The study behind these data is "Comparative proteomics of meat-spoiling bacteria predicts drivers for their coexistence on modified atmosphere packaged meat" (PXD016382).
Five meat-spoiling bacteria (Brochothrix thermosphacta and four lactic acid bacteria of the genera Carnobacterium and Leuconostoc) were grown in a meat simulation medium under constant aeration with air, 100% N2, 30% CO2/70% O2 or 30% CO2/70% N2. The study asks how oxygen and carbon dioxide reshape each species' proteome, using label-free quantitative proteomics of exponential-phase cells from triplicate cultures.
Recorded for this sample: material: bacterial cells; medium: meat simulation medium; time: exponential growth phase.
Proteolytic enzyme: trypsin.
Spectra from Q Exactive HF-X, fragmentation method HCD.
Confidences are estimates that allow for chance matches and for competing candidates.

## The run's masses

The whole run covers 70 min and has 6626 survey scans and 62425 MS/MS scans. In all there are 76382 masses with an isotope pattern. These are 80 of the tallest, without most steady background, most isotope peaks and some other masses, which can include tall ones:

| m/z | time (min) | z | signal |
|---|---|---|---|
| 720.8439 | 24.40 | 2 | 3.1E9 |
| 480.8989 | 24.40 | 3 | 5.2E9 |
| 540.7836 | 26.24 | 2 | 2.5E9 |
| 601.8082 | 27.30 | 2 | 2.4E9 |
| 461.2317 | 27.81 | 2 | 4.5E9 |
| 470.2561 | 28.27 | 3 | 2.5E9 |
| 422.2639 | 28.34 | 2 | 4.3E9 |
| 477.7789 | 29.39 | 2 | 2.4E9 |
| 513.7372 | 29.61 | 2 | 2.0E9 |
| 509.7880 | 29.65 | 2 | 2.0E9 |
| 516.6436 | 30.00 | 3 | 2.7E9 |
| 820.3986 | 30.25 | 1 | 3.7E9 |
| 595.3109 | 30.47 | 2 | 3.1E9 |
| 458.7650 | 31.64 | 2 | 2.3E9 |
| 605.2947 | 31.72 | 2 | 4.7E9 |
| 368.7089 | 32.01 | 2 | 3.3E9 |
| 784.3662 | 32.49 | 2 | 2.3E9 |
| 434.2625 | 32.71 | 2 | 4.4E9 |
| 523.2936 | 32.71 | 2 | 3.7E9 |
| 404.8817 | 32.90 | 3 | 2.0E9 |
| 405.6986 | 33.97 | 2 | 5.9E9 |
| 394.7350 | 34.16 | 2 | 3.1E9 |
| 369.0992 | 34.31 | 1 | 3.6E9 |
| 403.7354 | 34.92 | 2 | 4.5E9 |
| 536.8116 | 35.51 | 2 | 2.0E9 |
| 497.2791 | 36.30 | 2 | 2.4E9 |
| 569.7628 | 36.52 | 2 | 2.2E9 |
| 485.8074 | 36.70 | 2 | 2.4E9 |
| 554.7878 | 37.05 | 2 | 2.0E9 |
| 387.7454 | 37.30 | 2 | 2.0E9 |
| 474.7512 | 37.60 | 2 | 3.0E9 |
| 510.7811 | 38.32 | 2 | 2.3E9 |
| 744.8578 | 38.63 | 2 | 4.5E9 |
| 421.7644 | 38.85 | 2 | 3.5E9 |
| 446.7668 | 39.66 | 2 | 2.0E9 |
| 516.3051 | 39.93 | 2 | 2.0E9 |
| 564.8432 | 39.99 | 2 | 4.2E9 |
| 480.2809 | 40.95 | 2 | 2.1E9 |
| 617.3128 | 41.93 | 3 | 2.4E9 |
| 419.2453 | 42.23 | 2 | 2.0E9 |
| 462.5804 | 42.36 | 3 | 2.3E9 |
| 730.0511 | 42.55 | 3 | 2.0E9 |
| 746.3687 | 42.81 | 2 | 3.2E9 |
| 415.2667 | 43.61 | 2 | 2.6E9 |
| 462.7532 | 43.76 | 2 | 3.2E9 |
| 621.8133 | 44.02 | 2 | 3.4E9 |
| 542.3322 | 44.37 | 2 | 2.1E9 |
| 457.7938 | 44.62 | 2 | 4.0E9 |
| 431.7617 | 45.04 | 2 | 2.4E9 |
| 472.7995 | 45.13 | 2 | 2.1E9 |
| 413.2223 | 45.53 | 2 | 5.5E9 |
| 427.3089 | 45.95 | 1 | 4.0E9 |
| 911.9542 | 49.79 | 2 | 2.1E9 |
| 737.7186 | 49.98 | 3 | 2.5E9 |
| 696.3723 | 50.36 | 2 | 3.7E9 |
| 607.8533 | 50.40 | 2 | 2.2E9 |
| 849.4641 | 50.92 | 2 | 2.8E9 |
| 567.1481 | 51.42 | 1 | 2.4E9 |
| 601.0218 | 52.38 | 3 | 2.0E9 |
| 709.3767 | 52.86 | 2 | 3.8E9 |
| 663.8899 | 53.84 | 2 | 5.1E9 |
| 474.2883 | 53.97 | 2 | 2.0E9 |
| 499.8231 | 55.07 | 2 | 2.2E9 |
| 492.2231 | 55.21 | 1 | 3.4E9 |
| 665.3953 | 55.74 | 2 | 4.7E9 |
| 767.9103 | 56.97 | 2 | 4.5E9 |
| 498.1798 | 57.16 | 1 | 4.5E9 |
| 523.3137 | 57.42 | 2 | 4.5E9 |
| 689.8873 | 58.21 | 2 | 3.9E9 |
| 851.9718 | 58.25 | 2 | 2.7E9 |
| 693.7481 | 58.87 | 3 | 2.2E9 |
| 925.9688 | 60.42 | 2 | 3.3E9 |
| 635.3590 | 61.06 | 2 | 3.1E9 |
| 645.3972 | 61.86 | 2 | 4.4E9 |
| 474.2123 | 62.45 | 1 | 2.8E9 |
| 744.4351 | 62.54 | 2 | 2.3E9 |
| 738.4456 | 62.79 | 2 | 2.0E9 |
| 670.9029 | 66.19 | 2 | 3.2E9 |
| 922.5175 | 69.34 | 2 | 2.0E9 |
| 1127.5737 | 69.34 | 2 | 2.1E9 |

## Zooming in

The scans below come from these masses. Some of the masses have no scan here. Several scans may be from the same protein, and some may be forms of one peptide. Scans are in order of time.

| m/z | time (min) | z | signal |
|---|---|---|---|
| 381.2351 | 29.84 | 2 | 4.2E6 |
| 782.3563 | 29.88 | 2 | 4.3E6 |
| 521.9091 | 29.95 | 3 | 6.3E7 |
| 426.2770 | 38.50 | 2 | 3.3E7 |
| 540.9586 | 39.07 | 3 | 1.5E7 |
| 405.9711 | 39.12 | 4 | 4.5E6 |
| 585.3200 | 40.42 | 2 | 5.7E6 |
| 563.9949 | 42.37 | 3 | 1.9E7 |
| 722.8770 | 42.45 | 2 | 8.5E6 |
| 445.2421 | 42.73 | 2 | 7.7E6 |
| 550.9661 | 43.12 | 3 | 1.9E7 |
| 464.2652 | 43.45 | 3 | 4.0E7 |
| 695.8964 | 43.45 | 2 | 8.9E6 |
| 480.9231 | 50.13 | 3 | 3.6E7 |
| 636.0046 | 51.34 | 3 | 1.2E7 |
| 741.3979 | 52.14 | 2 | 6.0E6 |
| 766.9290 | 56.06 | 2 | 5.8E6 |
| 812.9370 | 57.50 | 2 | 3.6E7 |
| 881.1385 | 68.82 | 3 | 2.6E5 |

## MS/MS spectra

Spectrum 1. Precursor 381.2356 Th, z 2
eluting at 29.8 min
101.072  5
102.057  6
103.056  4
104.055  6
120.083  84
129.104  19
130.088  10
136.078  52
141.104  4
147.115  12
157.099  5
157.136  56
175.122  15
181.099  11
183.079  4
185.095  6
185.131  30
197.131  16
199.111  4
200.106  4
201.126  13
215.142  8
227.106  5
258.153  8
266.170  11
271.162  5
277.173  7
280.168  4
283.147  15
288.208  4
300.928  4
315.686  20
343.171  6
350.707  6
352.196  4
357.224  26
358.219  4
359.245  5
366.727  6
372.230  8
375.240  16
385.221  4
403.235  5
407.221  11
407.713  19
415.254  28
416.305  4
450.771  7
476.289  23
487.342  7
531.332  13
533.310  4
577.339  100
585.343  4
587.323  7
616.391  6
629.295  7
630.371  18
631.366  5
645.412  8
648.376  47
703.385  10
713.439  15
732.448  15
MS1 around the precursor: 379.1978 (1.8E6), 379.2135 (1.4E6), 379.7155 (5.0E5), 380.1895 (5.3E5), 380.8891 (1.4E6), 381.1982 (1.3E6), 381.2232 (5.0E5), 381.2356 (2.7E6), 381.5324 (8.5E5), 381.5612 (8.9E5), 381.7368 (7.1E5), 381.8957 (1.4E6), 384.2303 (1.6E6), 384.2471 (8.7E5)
Annotated peaks: 175.122 is y1+ +R, 288.208 is y2+ +I, 375.240 is y3+ +S, 476.289 is y4+ +T, 577.339 is y5+ +T, 648.376 is y6+ +A, 185.131 is b2+ +LA, 280.168 is y5-H2O++, 630.371 is y6-H2O+, 315.686 is y6-H2O++, 157.136 is a2+, 372.230 is prec-H2O++
Putative peptide: LATTSIR
Probability correct: 0.98
Source protein: MerR family transcriptional regulator (RAK27_08465, A0AAW9K3A0)

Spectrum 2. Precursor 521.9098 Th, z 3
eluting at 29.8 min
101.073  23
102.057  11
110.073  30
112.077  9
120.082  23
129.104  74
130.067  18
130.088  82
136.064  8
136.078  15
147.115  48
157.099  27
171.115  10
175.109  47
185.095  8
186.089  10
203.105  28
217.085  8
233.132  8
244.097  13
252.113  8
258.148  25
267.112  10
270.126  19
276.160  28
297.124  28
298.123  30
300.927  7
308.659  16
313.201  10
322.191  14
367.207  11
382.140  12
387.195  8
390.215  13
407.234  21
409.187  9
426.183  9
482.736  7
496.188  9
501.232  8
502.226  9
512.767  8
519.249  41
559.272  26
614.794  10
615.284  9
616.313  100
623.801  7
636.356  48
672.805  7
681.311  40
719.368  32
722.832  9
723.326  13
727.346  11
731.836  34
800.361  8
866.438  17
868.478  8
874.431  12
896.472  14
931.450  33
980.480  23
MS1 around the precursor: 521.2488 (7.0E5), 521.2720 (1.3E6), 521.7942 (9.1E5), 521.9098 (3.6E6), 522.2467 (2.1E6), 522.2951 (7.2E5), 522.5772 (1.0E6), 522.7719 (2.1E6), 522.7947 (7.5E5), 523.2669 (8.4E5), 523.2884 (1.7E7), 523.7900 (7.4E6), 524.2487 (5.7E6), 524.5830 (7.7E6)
Annotated peaks: 147.115 is y1+ +K, 276.160 is y2+ +E, 519.249 is y4+ +NE, 719.368 is y6+ +TV, 866.438 is y7+ +F, 980.480 is y8+ +N, 559.272 is y9++ +H, 623.801 is y10++ +E, 681.311 is y11++ +D, 731.836 is y12++ +T, 203.105 is b2+ +TT, 129.104 is y1-H2O+, 130.088 is y1-NH3+, 258.148 is y2-H2O+, 387.195 is y3-H2O+, 502.226 is y4-NH3+, 614.794 is y10-H2O++, 615.284 is y10-NH3++, 672.805 is y11-NH3++, 722.832 is y12-H2O++, 723.326 is y12-NH3++, 185.095 is b2-H2O+, 175.109 is a2+, 217.085 is internal-TD, 244.097 is internal-NE, 252.113 is internal-HN, 267.112 is internal-EH, 382.140 is internal-DEH, 496.188 is internal-DEHN, 102.057 is imm. E, 110.073 is imm. H, 120.082 is imm. F
Putative peptide: TTDEHNFTVNEEK
Probability correct: 0.99
Source protein: Pseudouridine synthase (RAK27_04640, A0AAW9JMW6)
Looks chimeric with: GVRPPEPYK (2+), giving 157.099 is b2+, 313.201 is b3+, 407.234 is y3+, 636.356 is b6+, 896.472 is b8+

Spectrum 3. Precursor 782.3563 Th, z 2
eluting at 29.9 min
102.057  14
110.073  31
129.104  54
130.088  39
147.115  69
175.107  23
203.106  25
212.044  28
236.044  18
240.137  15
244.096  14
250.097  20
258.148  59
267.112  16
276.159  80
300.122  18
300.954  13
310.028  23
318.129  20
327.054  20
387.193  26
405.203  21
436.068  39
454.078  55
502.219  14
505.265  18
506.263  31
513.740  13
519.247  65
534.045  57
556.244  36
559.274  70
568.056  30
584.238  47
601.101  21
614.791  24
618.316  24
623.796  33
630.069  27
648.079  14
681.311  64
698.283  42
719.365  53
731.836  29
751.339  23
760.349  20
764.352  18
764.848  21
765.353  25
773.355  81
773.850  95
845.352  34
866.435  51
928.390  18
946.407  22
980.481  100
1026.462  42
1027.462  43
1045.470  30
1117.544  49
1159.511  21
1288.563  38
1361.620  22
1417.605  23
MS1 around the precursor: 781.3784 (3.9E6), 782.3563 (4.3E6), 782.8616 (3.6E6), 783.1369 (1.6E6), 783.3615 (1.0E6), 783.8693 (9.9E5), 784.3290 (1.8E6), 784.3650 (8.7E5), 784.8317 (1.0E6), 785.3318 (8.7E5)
Same neutral mass as scan 2, at another charge and at about the same time. The peaks in common include that scan's y4+, y6+, y7+, y8+, y9++, y10++, y11++ and y12++.
Annotated peaks: 147.115 is y1+ +K, 276.159 is y2+ +E, 405.203 is y3+ +E, 519.247 is y4+ +N, 618.316 is y5+ +V, 719.365 is y6+ +T, 866.435 is y7+ +F, 980.481 is y8+ +N, 1117.544 is y9+ +H, 559.274 is y9++, 623.796 is y10++ +E, 1361.620 is y11+ +D, 681.311 is y11++, 731.836 is y12++ +T, 203.106 is b2+ +TT, 584.238 is b5+ +DEH, 698.283 is b6+ +N, 845.352 is b7+ +F, 946.407 is b8+ +T, 1045.470 is b9+ +V, 1159.511 is b10+ +N, 1288.563 is b11+ +E, 1417.605 is b12+ +E, 129.104 is y1-H2O+, 130.088 is y1-NH3+, 258.148 is y2-H2O+, 387.193 is y3-H2O+, 502.219 is y4-NH3+, 614.791 is y10-H2O++, 300.122 is b3-H2O+, 928.390 is b8-H2O+, 1027.462 is b9-H2O+, 175.107 is a2+, 556.244 is a5+, 773.355 is prec-H2O++, 773.850 is prec-NH3++, 244.096 is internal-NE, 267.112 is internal-EH, 102.057 is imm. E, 110.073 is imm. H
Putative peptide: TTDEHNFTVNEEK
Probability correct: 0.90
Source protein: Pseudouridine synthase (RAK27_04640, A0AAW9JMW6)

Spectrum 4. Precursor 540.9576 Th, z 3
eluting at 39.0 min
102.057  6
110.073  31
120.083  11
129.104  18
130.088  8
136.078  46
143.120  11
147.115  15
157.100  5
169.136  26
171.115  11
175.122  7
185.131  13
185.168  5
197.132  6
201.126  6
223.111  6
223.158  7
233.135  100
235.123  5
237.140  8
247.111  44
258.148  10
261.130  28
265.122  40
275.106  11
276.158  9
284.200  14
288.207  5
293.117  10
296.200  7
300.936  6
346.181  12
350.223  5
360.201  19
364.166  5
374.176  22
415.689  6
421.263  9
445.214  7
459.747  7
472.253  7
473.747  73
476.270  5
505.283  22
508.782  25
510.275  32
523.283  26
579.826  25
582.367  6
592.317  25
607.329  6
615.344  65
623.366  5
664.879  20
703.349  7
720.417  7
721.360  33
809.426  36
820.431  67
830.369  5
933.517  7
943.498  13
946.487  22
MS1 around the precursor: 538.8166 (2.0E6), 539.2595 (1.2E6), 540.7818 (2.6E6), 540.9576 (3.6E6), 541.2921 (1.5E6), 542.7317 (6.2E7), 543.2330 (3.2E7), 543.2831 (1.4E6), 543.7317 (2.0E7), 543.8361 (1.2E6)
Annotated peaks: 147.115 is y1+ +K, 276.158 is y2+ +E, 510.275 is y4+ +PH, 623.366 is y5+ +I, 809.426 is y7+ +GE, 946.487 is y8+ +H, 473.747 is y8++, 523.283 is y9++ +V, 579.826 is y10++ +L, 615.344 is y11++ +A, 664.879 is y12++ +V, 293.117 is b2+ +EY, 129.104 is y1-H2O+, 130.088 is y1-NH3+, 258.148 is y2-H2O+, 275.106 is b2-H2O+, 374.176 is b3-H2O+, 445.214 is b4-H2O+, 102.057 is a1+, 265.122 is a2+, 143.120 is internal-VA-CO, 171.115 is internal-VA, 185.131 is internal-AL, 235.123 is internal-PH, 237.140 is internal-VH, 284.200 is internal-VAL, 350.223 is internal-LVH, 364.166 is internal-PHE, 421.263 is internal-ALVH, 110.073 is imm. H, 136.078 is imm. Y
Putative peptide: EYVALVHGEIPHEK
Probability correct: 0.99
Source protein: Pseudouridine synthase (RAK27_04640, A0AAW9JMW6)

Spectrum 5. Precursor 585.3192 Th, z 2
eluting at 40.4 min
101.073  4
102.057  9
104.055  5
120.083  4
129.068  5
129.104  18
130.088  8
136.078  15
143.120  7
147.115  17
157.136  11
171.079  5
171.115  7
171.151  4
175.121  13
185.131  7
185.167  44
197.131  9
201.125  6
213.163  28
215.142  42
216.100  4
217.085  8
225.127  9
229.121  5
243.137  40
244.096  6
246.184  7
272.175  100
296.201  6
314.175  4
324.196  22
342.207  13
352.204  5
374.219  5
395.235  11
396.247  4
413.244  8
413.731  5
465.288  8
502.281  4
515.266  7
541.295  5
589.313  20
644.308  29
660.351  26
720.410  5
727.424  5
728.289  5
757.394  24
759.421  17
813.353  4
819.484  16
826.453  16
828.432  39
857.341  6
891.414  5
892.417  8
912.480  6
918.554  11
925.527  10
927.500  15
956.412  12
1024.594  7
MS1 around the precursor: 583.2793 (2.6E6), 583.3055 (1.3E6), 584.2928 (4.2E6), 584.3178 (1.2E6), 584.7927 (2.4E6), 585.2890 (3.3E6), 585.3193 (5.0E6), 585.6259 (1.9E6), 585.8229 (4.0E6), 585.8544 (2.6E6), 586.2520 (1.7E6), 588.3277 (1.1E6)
Annotated peaks: 175.121 is y1+ +R, 272.175 is y2+ +P, 515.266 is y4+ +QD, 644.308 is y5+ +E, 757.394 is y6+ +I, 828.432 is y7+ +A, 927.500 is y8+ +V, 243.137 is b2+ +EL, 342.207 is b3+ +V, 413.244 is b4+ +A, 225.127 is b2-H2O+, 324.196 is b3-H2O+, 395.235 is b4-H2O+, 102.057 is a1+, 215.142 is a2+, 143.120 is internal-VA-CO, 157.136 is internal-AI-CO, 171.115 is internal-VA, 185.131 is internal-AI, 185.167 is internal-LV-CO, 213.163 is internal-LV, 216.100 is internal-QD-CO, 244.096 is internal-QD, 314.175 is internal-AIE, 101.073 is imm. Q
Putative peptide: ELVAIEQDPR
Probability correct: 0.99
Source protein: MerR family transcriptional regulator (RAK27_08465, A0AAW9K3A0)

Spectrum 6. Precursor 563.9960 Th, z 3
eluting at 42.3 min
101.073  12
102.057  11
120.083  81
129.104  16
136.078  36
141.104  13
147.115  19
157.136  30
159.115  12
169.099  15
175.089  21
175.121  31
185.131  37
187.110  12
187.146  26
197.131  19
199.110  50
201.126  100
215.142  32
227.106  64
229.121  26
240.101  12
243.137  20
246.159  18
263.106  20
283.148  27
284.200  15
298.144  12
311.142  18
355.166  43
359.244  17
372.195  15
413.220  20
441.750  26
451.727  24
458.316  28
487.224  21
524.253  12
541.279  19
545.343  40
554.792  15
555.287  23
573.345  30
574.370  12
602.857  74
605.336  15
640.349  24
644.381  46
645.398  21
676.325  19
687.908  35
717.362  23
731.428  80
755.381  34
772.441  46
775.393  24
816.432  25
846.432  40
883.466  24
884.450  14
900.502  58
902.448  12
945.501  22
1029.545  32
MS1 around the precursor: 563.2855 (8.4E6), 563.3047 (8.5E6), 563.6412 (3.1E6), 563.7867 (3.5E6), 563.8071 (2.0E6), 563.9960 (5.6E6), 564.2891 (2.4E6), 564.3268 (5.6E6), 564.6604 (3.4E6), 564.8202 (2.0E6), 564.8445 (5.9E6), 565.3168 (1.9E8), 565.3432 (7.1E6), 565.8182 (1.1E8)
Annotated peaks: 175.121 is y1+ +R, 545.343 is y10++, 602.857 is y11++ +N[Deamidated], 687.908 is y13++ +GI, 731.428 is y14++ +S, 229.121 is b2+ +DL, 298.144 is b3-H2O+, 355.166 is b4-H2O+, 201.126 is a2+
Putative peptide: DLSGIN[Deamidated]GVVRPGIVHR
Probability correct: 0.90
Source protein: Pseudouridine synthase (RAK27_04640, A0AAW9JMW6)

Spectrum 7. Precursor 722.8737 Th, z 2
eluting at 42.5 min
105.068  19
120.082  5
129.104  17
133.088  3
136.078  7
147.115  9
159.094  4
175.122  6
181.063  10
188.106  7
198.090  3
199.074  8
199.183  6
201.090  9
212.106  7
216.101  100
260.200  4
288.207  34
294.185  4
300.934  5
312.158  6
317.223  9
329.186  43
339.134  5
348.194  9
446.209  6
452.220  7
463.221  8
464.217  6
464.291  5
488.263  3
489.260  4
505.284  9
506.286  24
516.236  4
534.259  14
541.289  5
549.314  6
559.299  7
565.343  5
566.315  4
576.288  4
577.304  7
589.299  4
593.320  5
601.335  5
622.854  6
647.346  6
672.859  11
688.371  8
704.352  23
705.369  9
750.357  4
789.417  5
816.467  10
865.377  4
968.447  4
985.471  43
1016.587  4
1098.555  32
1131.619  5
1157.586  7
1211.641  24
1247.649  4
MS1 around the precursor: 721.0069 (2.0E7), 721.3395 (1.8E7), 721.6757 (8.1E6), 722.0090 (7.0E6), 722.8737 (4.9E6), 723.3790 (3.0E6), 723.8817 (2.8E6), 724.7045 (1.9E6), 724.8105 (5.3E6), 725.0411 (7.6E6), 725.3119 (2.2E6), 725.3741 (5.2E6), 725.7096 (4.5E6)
Annotated peaks: none
Putative peptide: no reliable match

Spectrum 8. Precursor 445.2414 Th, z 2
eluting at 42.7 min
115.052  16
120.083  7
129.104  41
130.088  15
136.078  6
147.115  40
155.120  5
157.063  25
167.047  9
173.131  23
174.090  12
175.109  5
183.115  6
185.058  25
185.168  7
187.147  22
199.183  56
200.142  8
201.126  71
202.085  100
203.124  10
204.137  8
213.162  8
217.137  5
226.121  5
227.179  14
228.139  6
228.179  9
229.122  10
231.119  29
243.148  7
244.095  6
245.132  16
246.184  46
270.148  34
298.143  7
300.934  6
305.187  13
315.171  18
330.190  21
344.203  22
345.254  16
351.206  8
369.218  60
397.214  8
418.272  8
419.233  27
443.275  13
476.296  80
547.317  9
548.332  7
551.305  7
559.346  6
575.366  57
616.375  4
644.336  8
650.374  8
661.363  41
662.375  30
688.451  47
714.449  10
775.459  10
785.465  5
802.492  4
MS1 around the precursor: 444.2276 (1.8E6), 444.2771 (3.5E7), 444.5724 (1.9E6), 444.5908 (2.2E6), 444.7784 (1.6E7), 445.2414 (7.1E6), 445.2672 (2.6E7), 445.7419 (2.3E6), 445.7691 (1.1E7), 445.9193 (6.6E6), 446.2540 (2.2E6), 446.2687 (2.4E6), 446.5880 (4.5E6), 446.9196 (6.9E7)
Annotated peaks: 147.115 is y1+ +K, 246.184 is y2+ +V, 418.272 is y4+ +TA, 547.317 is y5+ +E, 244.095 is b2+ +NE, 129.104 is y1-H2O+, 130.088 is y1-NH3+, 201.126 is y4-NH3++, 315.171 is a3+
Putative peptide: NEVETAVK
Probability correct: 0.75
Source protein: 3-oxoacyl-ACP reductase (MX635_08965, A0AAW8RA24), if the peptide is right

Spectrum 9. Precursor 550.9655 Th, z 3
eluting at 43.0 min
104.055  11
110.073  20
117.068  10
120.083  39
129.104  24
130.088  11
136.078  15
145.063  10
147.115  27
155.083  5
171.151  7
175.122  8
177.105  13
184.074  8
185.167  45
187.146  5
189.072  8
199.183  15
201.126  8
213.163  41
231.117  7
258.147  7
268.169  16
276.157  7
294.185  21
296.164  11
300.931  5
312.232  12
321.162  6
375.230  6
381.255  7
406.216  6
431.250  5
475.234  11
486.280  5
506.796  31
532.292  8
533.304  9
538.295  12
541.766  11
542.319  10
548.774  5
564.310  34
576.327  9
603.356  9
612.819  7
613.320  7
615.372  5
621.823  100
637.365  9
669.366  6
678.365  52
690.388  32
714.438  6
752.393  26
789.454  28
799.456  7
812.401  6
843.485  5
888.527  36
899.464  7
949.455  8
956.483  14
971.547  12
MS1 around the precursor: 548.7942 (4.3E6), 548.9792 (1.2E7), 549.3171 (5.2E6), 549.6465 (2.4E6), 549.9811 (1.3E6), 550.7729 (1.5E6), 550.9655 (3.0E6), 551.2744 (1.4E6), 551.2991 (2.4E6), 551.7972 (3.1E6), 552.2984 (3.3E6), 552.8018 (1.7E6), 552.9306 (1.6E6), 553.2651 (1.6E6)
Annotated peaks: 147.115 is y1+ +K, 294.185 is y2+ +F, 431.250 is y3+ +H, 532.292 is y4+ +T, 799.456 is y7+ +PAV, 506.796 is y9++ +GR, 564.310 is y10++ +D, 621.823 is y11++ +D, 678.365 is y12++ +I, 296.164 is b3+ +[Gln->pyro-Glu]-QAI, 129.104 is y1-H2O+, 130.088 is y1-NH3+, 612.819 is y11-H2O++, 669.366 is y12-H2O++, 155.083 is a2+, 268.169 is a3+, 201.126 is internal-VT, 110.073 is imm. H, 120.083 is imm. F, 613.320 is y11-H2O++ M+1
Putative peptide: [Gln->pyro-Glu]-QAIIDDGRPAVTHFK
Probability correct: 0.99
Source protein: Pseudouridine synthase (RAK27_04640, A0AAW9JMW6)
Looks chimeric with: GSGFDVYVEK (2+), giving 145.063 is b2+, 276.157 is y2+, 375.230 is y3+, 538.295 is y4+, 637.365 is y5+, 752.393 is y6+, 899.464 is y7+, 956.483 is y8+

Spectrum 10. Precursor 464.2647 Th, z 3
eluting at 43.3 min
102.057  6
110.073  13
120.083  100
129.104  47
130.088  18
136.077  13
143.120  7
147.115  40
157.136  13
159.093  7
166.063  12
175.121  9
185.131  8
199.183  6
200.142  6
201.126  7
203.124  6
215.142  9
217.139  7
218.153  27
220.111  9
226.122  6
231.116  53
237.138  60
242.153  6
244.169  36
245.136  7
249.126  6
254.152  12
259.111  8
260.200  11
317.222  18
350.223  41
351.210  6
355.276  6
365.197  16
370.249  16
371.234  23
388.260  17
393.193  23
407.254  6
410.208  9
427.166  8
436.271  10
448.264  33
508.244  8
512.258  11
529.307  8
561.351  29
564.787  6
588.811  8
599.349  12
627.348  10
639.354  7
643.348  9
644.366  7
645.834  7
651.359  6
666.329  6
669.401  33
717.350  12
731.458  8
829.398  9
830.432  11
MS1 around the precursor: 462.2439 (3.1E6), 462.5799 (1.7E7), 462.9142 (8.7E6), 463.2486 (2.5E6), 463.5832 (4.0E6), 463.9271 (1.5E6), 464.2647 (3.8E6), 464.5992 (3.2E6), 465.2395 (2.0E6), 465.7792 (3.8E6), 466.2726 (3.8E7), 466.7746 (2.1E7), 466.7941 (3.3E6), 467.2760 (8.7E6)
Annotated peaks: 147.115 is y1+ +K, 218.153 is y2+ +A, 317.222 is y3+ +V, 448.264 is y4+ +M, 561.351 is y5+ +L, 731.458 is y7+ +GL, 639.354 is y12++, 717.350 is b7+, 830.432 is b8+ +L, 129.104 is y1-H2O+, 130.088 is y1-NH3+, 200.142 is y2-H2O+, 201.126 is a2+, 371.234 is internal-SGLL
Putative peptide: IDKDTSGLLMVAK
Probability correct: 0.99
Source protein: Pseudouridine synthase (RAK27_04640, A0AAW9JMW6)

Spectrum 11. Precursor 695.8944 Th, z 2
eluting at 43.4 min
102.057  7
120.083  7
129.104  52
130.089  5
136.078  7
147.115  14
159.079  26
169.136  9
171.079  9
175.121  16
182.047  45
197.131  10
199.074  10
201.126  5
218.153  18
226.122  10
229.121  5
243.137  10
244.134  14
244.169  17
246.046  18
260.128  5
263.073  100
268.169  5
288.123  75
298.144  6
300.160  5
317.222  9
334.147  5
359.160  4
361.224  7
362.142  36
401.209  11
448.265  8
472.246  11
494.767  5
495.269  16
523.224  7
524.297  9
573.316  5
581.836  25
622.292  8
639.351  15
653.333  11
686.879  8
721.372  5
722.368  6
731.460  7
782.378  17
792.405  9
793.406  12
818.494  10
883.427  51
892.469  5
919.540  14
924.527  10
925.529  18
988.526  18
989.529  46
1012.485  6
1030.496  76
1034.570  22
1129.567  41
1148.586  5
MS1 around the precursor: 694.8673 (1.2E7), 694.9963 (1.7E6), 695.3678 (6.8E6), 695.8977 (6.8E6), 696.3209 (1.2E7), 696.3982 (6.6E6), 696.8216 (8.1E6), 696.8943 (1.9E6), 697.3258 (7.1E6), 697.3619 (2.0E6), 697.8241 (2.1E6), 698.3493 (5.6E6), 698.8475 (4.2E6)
The same neutral mass as scan 10, at another charge and at about the same time. Recurring here: that scan's y1+, y2+, y3+, y4+, y7+ and y12++.
Annotated peaks: 147.115 is y1+ +K, 218.153 is y2+ +A, 317.222 is y3+ +V, 448.265 is y4+ +M, 731.460 is y7+ +GLL, 818.494 is y8+ +S, 919.540 is y9+ +T, 1034.570 is y10+ +D, 581.836 is y11++ +K, 639.351 is y12++ +D, 229.121 is b2+ +ID, 472.246 is b4+ +KD, 129.104 is y1-H2O+, 130.089 is y1-NH3+, 201.126 is a2+
Putative peptide: IDKDTSGLLMVAK
Probability correct: 0.99
Source protein: Pseudouridine synthase (RAK27_04640, A0AAW9JMW6)
Looks chimeric with: DM[Oxidation]VFTEEYSVR (2+), giving 175.121 is y1+, 263.073 is b2+, 361.224 is y3+, 362.142 is b3+, 653.333 is y5+, 782.378 is y6+, 883.427 is y7+, 1030.496 is y8+, 1129.567 is y9+

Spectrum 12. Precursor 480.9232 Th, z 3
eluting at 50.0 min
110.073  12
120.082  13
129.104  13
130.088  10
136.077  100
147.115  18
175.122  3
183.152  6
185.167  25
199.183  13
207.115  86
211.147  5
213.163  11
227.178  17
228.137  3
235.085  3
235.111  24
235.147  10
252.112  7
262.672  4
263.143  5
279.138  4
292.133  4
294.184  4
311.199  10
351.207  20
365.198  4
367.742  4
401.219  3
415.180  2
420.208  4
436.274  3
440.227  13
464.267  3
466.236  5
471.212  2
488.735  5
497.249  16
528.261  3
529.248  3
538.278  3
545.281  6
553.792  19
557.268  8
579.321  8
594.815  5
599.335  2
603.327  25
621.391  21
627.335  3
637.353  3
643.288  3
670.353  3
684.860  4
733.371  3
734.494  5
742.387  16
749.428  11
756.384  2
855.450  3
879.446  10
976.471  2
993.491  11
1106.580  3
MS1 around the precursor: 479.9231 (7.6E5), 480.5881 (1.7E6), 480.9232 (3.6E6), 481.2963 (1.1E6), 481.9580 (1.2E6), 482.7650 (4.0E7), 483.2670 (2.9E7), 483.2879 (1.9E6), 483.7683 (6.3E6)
Annotated peaks: none
Putative peptide: no confident match

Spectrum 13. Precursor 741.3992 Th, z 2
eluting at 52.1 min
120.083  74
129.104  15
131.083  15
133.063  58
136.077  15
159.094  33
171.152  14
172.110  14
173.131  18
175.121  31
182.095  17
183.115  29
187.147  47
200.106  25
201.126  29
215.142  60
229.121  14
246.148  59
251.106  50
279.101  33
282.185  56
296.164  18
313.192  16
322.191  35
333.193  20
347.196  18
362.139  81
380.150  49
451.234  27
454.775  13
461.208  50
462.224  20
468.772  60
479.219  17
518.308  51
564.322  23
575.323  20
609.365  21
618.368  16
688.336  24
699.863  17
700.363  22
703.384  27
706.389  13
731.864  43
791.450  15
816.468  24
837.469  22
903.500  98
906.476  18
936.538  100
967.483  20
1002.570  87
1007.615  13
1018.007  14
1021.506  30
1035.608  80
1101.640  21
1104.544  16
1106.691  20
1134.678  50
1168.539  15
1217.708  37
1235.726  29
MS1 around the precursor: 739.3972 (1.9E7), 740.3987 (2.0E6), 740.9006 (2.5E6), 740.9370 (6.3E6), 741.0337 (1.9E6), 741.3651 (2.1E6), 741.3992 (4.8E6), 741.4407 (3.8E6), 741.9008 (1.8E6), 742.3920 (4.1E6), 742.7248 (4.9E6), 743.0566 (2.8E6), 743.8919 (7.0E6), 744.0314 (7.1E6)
Annotated peaks: 175.121 is y1+ +R, 333.193 is y3+ +TG, 575.323 is y5+ +LE, 703.384 is y6+ +Q, 816.468 is y7+ +L, 903.500 is y8+ +S, 1002.570 is y9+ +V, 1101.640 is y10+ +V, 279.101 is b2+ +DY, 380.150 is b3+ +T, 479.219 is b4+ +V, 906.476 is b8+, 362.139 is b3-H2O+, 461.208 is b4-H2O+, 251.106 is a2+, 136.077 is imm. Y
Putative peptide: DYTVVSLQLETGR as its M+1 isotope
Probability correct: 0.99
Source protein: Pseudouridine synthase (RAK27_04640, A0AAW9JMW6)

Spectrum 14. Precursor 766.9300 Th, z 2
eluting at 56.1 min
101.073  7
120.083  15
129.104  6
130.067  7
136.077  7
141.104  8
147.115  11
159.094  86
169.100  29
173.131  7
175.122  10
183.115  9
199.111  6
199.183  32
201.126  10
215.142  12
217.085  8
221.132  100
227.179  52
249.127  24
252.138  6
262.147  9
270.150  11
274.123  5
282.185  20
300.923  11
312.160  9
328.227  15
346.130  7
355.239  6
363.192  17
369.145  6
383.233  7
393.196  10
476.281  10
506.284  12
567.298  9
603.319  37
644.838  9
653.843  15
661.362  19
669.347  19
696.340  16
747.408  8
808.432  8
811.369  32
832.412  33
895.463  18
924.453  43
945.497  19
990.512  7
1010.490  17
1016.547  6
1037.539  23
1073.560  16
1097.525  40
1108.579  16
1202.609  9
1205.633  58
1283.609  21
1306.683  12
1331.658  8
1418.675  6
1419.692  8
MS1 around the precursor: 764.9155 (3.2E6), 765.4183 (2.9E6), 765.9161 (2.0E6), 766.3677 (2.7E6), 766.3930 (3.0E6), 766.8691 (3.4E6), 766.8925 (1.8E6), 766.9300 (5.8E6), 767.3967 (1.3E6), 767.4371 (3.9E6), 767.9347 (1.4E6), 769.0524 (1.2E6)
Annotated peaks: 175.122 is y1+ +R, 567.298 is y5+, 696.340 is y6+ +E, 811.369 is y7+ +D, 924.453 is y8+ +I, 1037.539 is y9+ +I, 1108.579 is y10+ +A, 1205.633 is y11+ +P, 603.319 is y11++, 1306.683 is y12+ +T, 653.843 is y12++, 227.179 is b2+ +LL, 328.227 is b3+ +T, 644.838 is y12-H2O++, 199.183 is a2+, 252.138 is internal-TPA-H2O, 270.150 is internal-TPA, 282.185 is internal-PAI, 383.233 is internal-LTPA, 136.077 is imm. Y
Putative peptide: LLTPAIIDEATGYR
Probability correct: 0.99
Source protein: MerR family transcriptional regulator (RAK27_08465, A0AAW9K3A0)
Looks chimeric with: TFWSDSFGQLTDK (2+), giving 147.115 is y1+, 249.127 is b2+, 363.192 is y3+, 476.281 is y4+, 661.362 is y6+, 808.432 is y7+, 895.463 is y8+, 1010.490 is y9+, 1097.525 is y10+, 1283.609 is y11+

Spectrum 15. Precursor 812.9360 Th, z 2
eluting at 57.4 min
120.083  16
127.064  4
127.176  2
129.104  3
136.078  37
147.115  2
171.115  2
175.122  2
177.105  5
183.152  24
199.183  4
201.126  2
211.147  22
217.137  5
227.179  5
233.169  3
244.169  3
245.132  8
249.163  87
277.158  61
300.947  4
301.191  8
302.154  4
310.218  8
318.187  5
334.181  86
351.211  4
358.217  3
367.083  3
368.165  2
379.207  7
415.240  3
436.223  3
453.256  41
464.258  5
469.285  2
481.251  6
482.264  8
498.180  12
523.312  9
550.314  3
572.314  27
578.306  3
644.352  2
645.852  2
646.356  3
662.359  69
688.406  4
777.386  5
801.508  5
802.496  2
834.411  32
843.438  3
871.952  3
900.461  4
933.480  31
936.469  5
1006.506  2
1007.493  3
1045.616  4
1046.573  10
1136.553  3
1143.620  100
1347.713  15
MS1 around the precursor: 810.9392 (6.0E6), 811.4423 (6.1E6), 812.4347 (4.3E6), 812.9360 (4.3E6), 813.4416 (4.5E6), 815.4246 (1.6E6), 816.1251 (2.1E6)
Annotated peaks: 147.115 is y1+ +K, 244.169 is y2+ +P, 301.191 is y3+ +G, 464.258 is y4+ +Y, 662.359 is y6+ +PT, 777.386 is y7+ +D, 834.411 is y8+ +G, 933.480 is y9+ +V, 1046.573 is y10+ +I, 1143.620 is y11+ +P, 572.314 is y11++, 645.852 is y12++ +F, 1347.713 is y13+ +G, 277.158 is b2+ +YI, 334.181 is b3+ +G, 481.251 is b4+ +F, 578.306 is b5+ +P, 129.104 is y1-H2O+, 644.352 is y6-H2O+, 249.163 is a2+, 453.256 is a4+, 550.314 is a5+, 171.115 is internal-IG, 183.152 is internal-PI-CO, 211.147 is internal-PI, 217.137 is internal-FP-CO, 245.132 is internal-FP, 302.154 is internal-GFP, 310.218 is internal-PIV, 318.187 is internal-IGF, 358.217 is internal-FPI, 415.240 is internal-IGFP, 482.264 is internal-PIVGD, 120.083 is imm. F, 136.078 is imm. Y, 646.356 is y12++ M+1
Putative peptide: YIGFPIVGDPTYGPK as its M+1 isotope
Probability correct: 0.99
Source protein: Pseudouridine synthase (RAK27_04640, A0AAW9JMW6)

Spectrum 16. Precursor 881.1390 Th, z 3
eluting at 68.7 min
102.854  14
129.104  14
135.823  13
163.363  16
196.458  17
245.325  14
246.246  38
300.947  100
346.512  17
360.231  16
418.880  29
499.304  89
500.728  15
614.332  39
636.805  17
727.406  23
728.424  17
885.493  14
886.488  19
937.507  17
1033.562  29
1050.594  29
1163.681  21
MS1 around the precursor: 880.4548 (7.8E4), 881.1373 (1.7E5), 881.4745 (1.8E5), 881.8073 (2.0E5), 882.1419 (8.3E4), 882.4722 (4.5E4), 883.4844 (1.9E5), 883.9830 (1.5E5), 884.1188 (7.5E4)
Annotated peaks: none
Putative peptide: unassigned

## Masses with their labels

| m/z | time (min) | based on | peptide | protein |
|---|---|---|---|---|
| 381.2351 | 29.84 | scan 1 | LATTSIR | MerR family transcriptional regulator (A0AAW9K3A0) |
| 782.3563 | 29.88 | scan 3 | TTDEHNFTVNEEK | Pseudouridine synthase (A0AAW9JMW6) |
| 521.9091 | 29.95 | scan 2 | TTDEHNFTVNEEK | Pseudouridine synthase (A0AAW9JMW6) |
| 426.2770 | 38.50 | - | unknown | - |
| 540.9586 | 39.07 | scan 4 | EYVALVHGEIPHEK | Pseudouridine synthase (A0AAW9JMW6) |
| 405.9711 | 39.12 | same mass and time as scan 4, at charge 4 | EYVALVHGEIPHEK | Pseudouridine synthase (A0AAW9JMW6) |
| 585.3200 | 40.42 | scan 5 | ELVAIEQDPR | MerR family transcriptional regulator (A0AAW9K3A0) |
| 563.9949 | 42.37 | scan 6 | DLSGIN[Deamidated]GVVRPGIVHR | Pseudouridine synthase (A0AAW9JMW6) |
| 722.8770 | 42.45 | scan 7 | unknown | - |
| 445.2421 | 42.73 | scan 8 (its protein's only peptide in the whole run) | NEVETAVK (uncertain) | 3-oxoacyl-ACP reductase (A0AAW8RA24), if the peptide is right (rests on one peptide) |
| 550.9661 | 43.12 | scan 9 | [Gln->pyro-Glu]-QAIIDDGRPAVTHFK | Pseudouridine synthase (A0AAW9JMW6) |
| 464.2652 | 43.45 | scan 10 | IDKDTSGLLMVAK | Pseudouridine synthase (A0AAW9JMW6) |
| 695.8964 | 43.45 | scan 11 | IDKDTSGLLMVAK | Pseudouridine synthase (A0AAW9JMW6) |
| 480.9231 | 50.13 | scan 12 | unknown | - |
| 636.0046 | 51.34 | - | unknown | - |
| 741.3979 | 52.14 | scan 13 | DYTVVSLQLETGR as its M+1 isotope | Pseudouridine synthase (A0AAW9JMW6) |
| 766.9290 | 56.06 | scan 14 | LLTPAIIDEATGYR | MerR family transcriptional regulator (A0AAW9K3A0) |
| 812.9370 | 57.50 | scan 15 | YIGFPIVGDPTYGPK as its M+1 isotope | Pseudouridine synthase (A0AAW9JMW6) |
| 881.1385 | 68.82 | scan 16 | unknown | - |

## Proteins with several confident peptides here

- Scans 1, 5 and 14: 3 peptides of MerR family transcriptional regulator (RAK27_08465, A0AAW9K3A0). These scans cover residues 10-16, 26-39 and 67-76 of its 276 residues.
- Scans 2, 3, 4, 6, 9, 10, 11, 13 and 15: 7 peptides of Pseudouridine synthase (RAK27_04640, A0AAW9JMW6). These scans cover residues 3-15, 122-150, 170-183, 200-214, 221-233 and 243-257 of its 304 residues.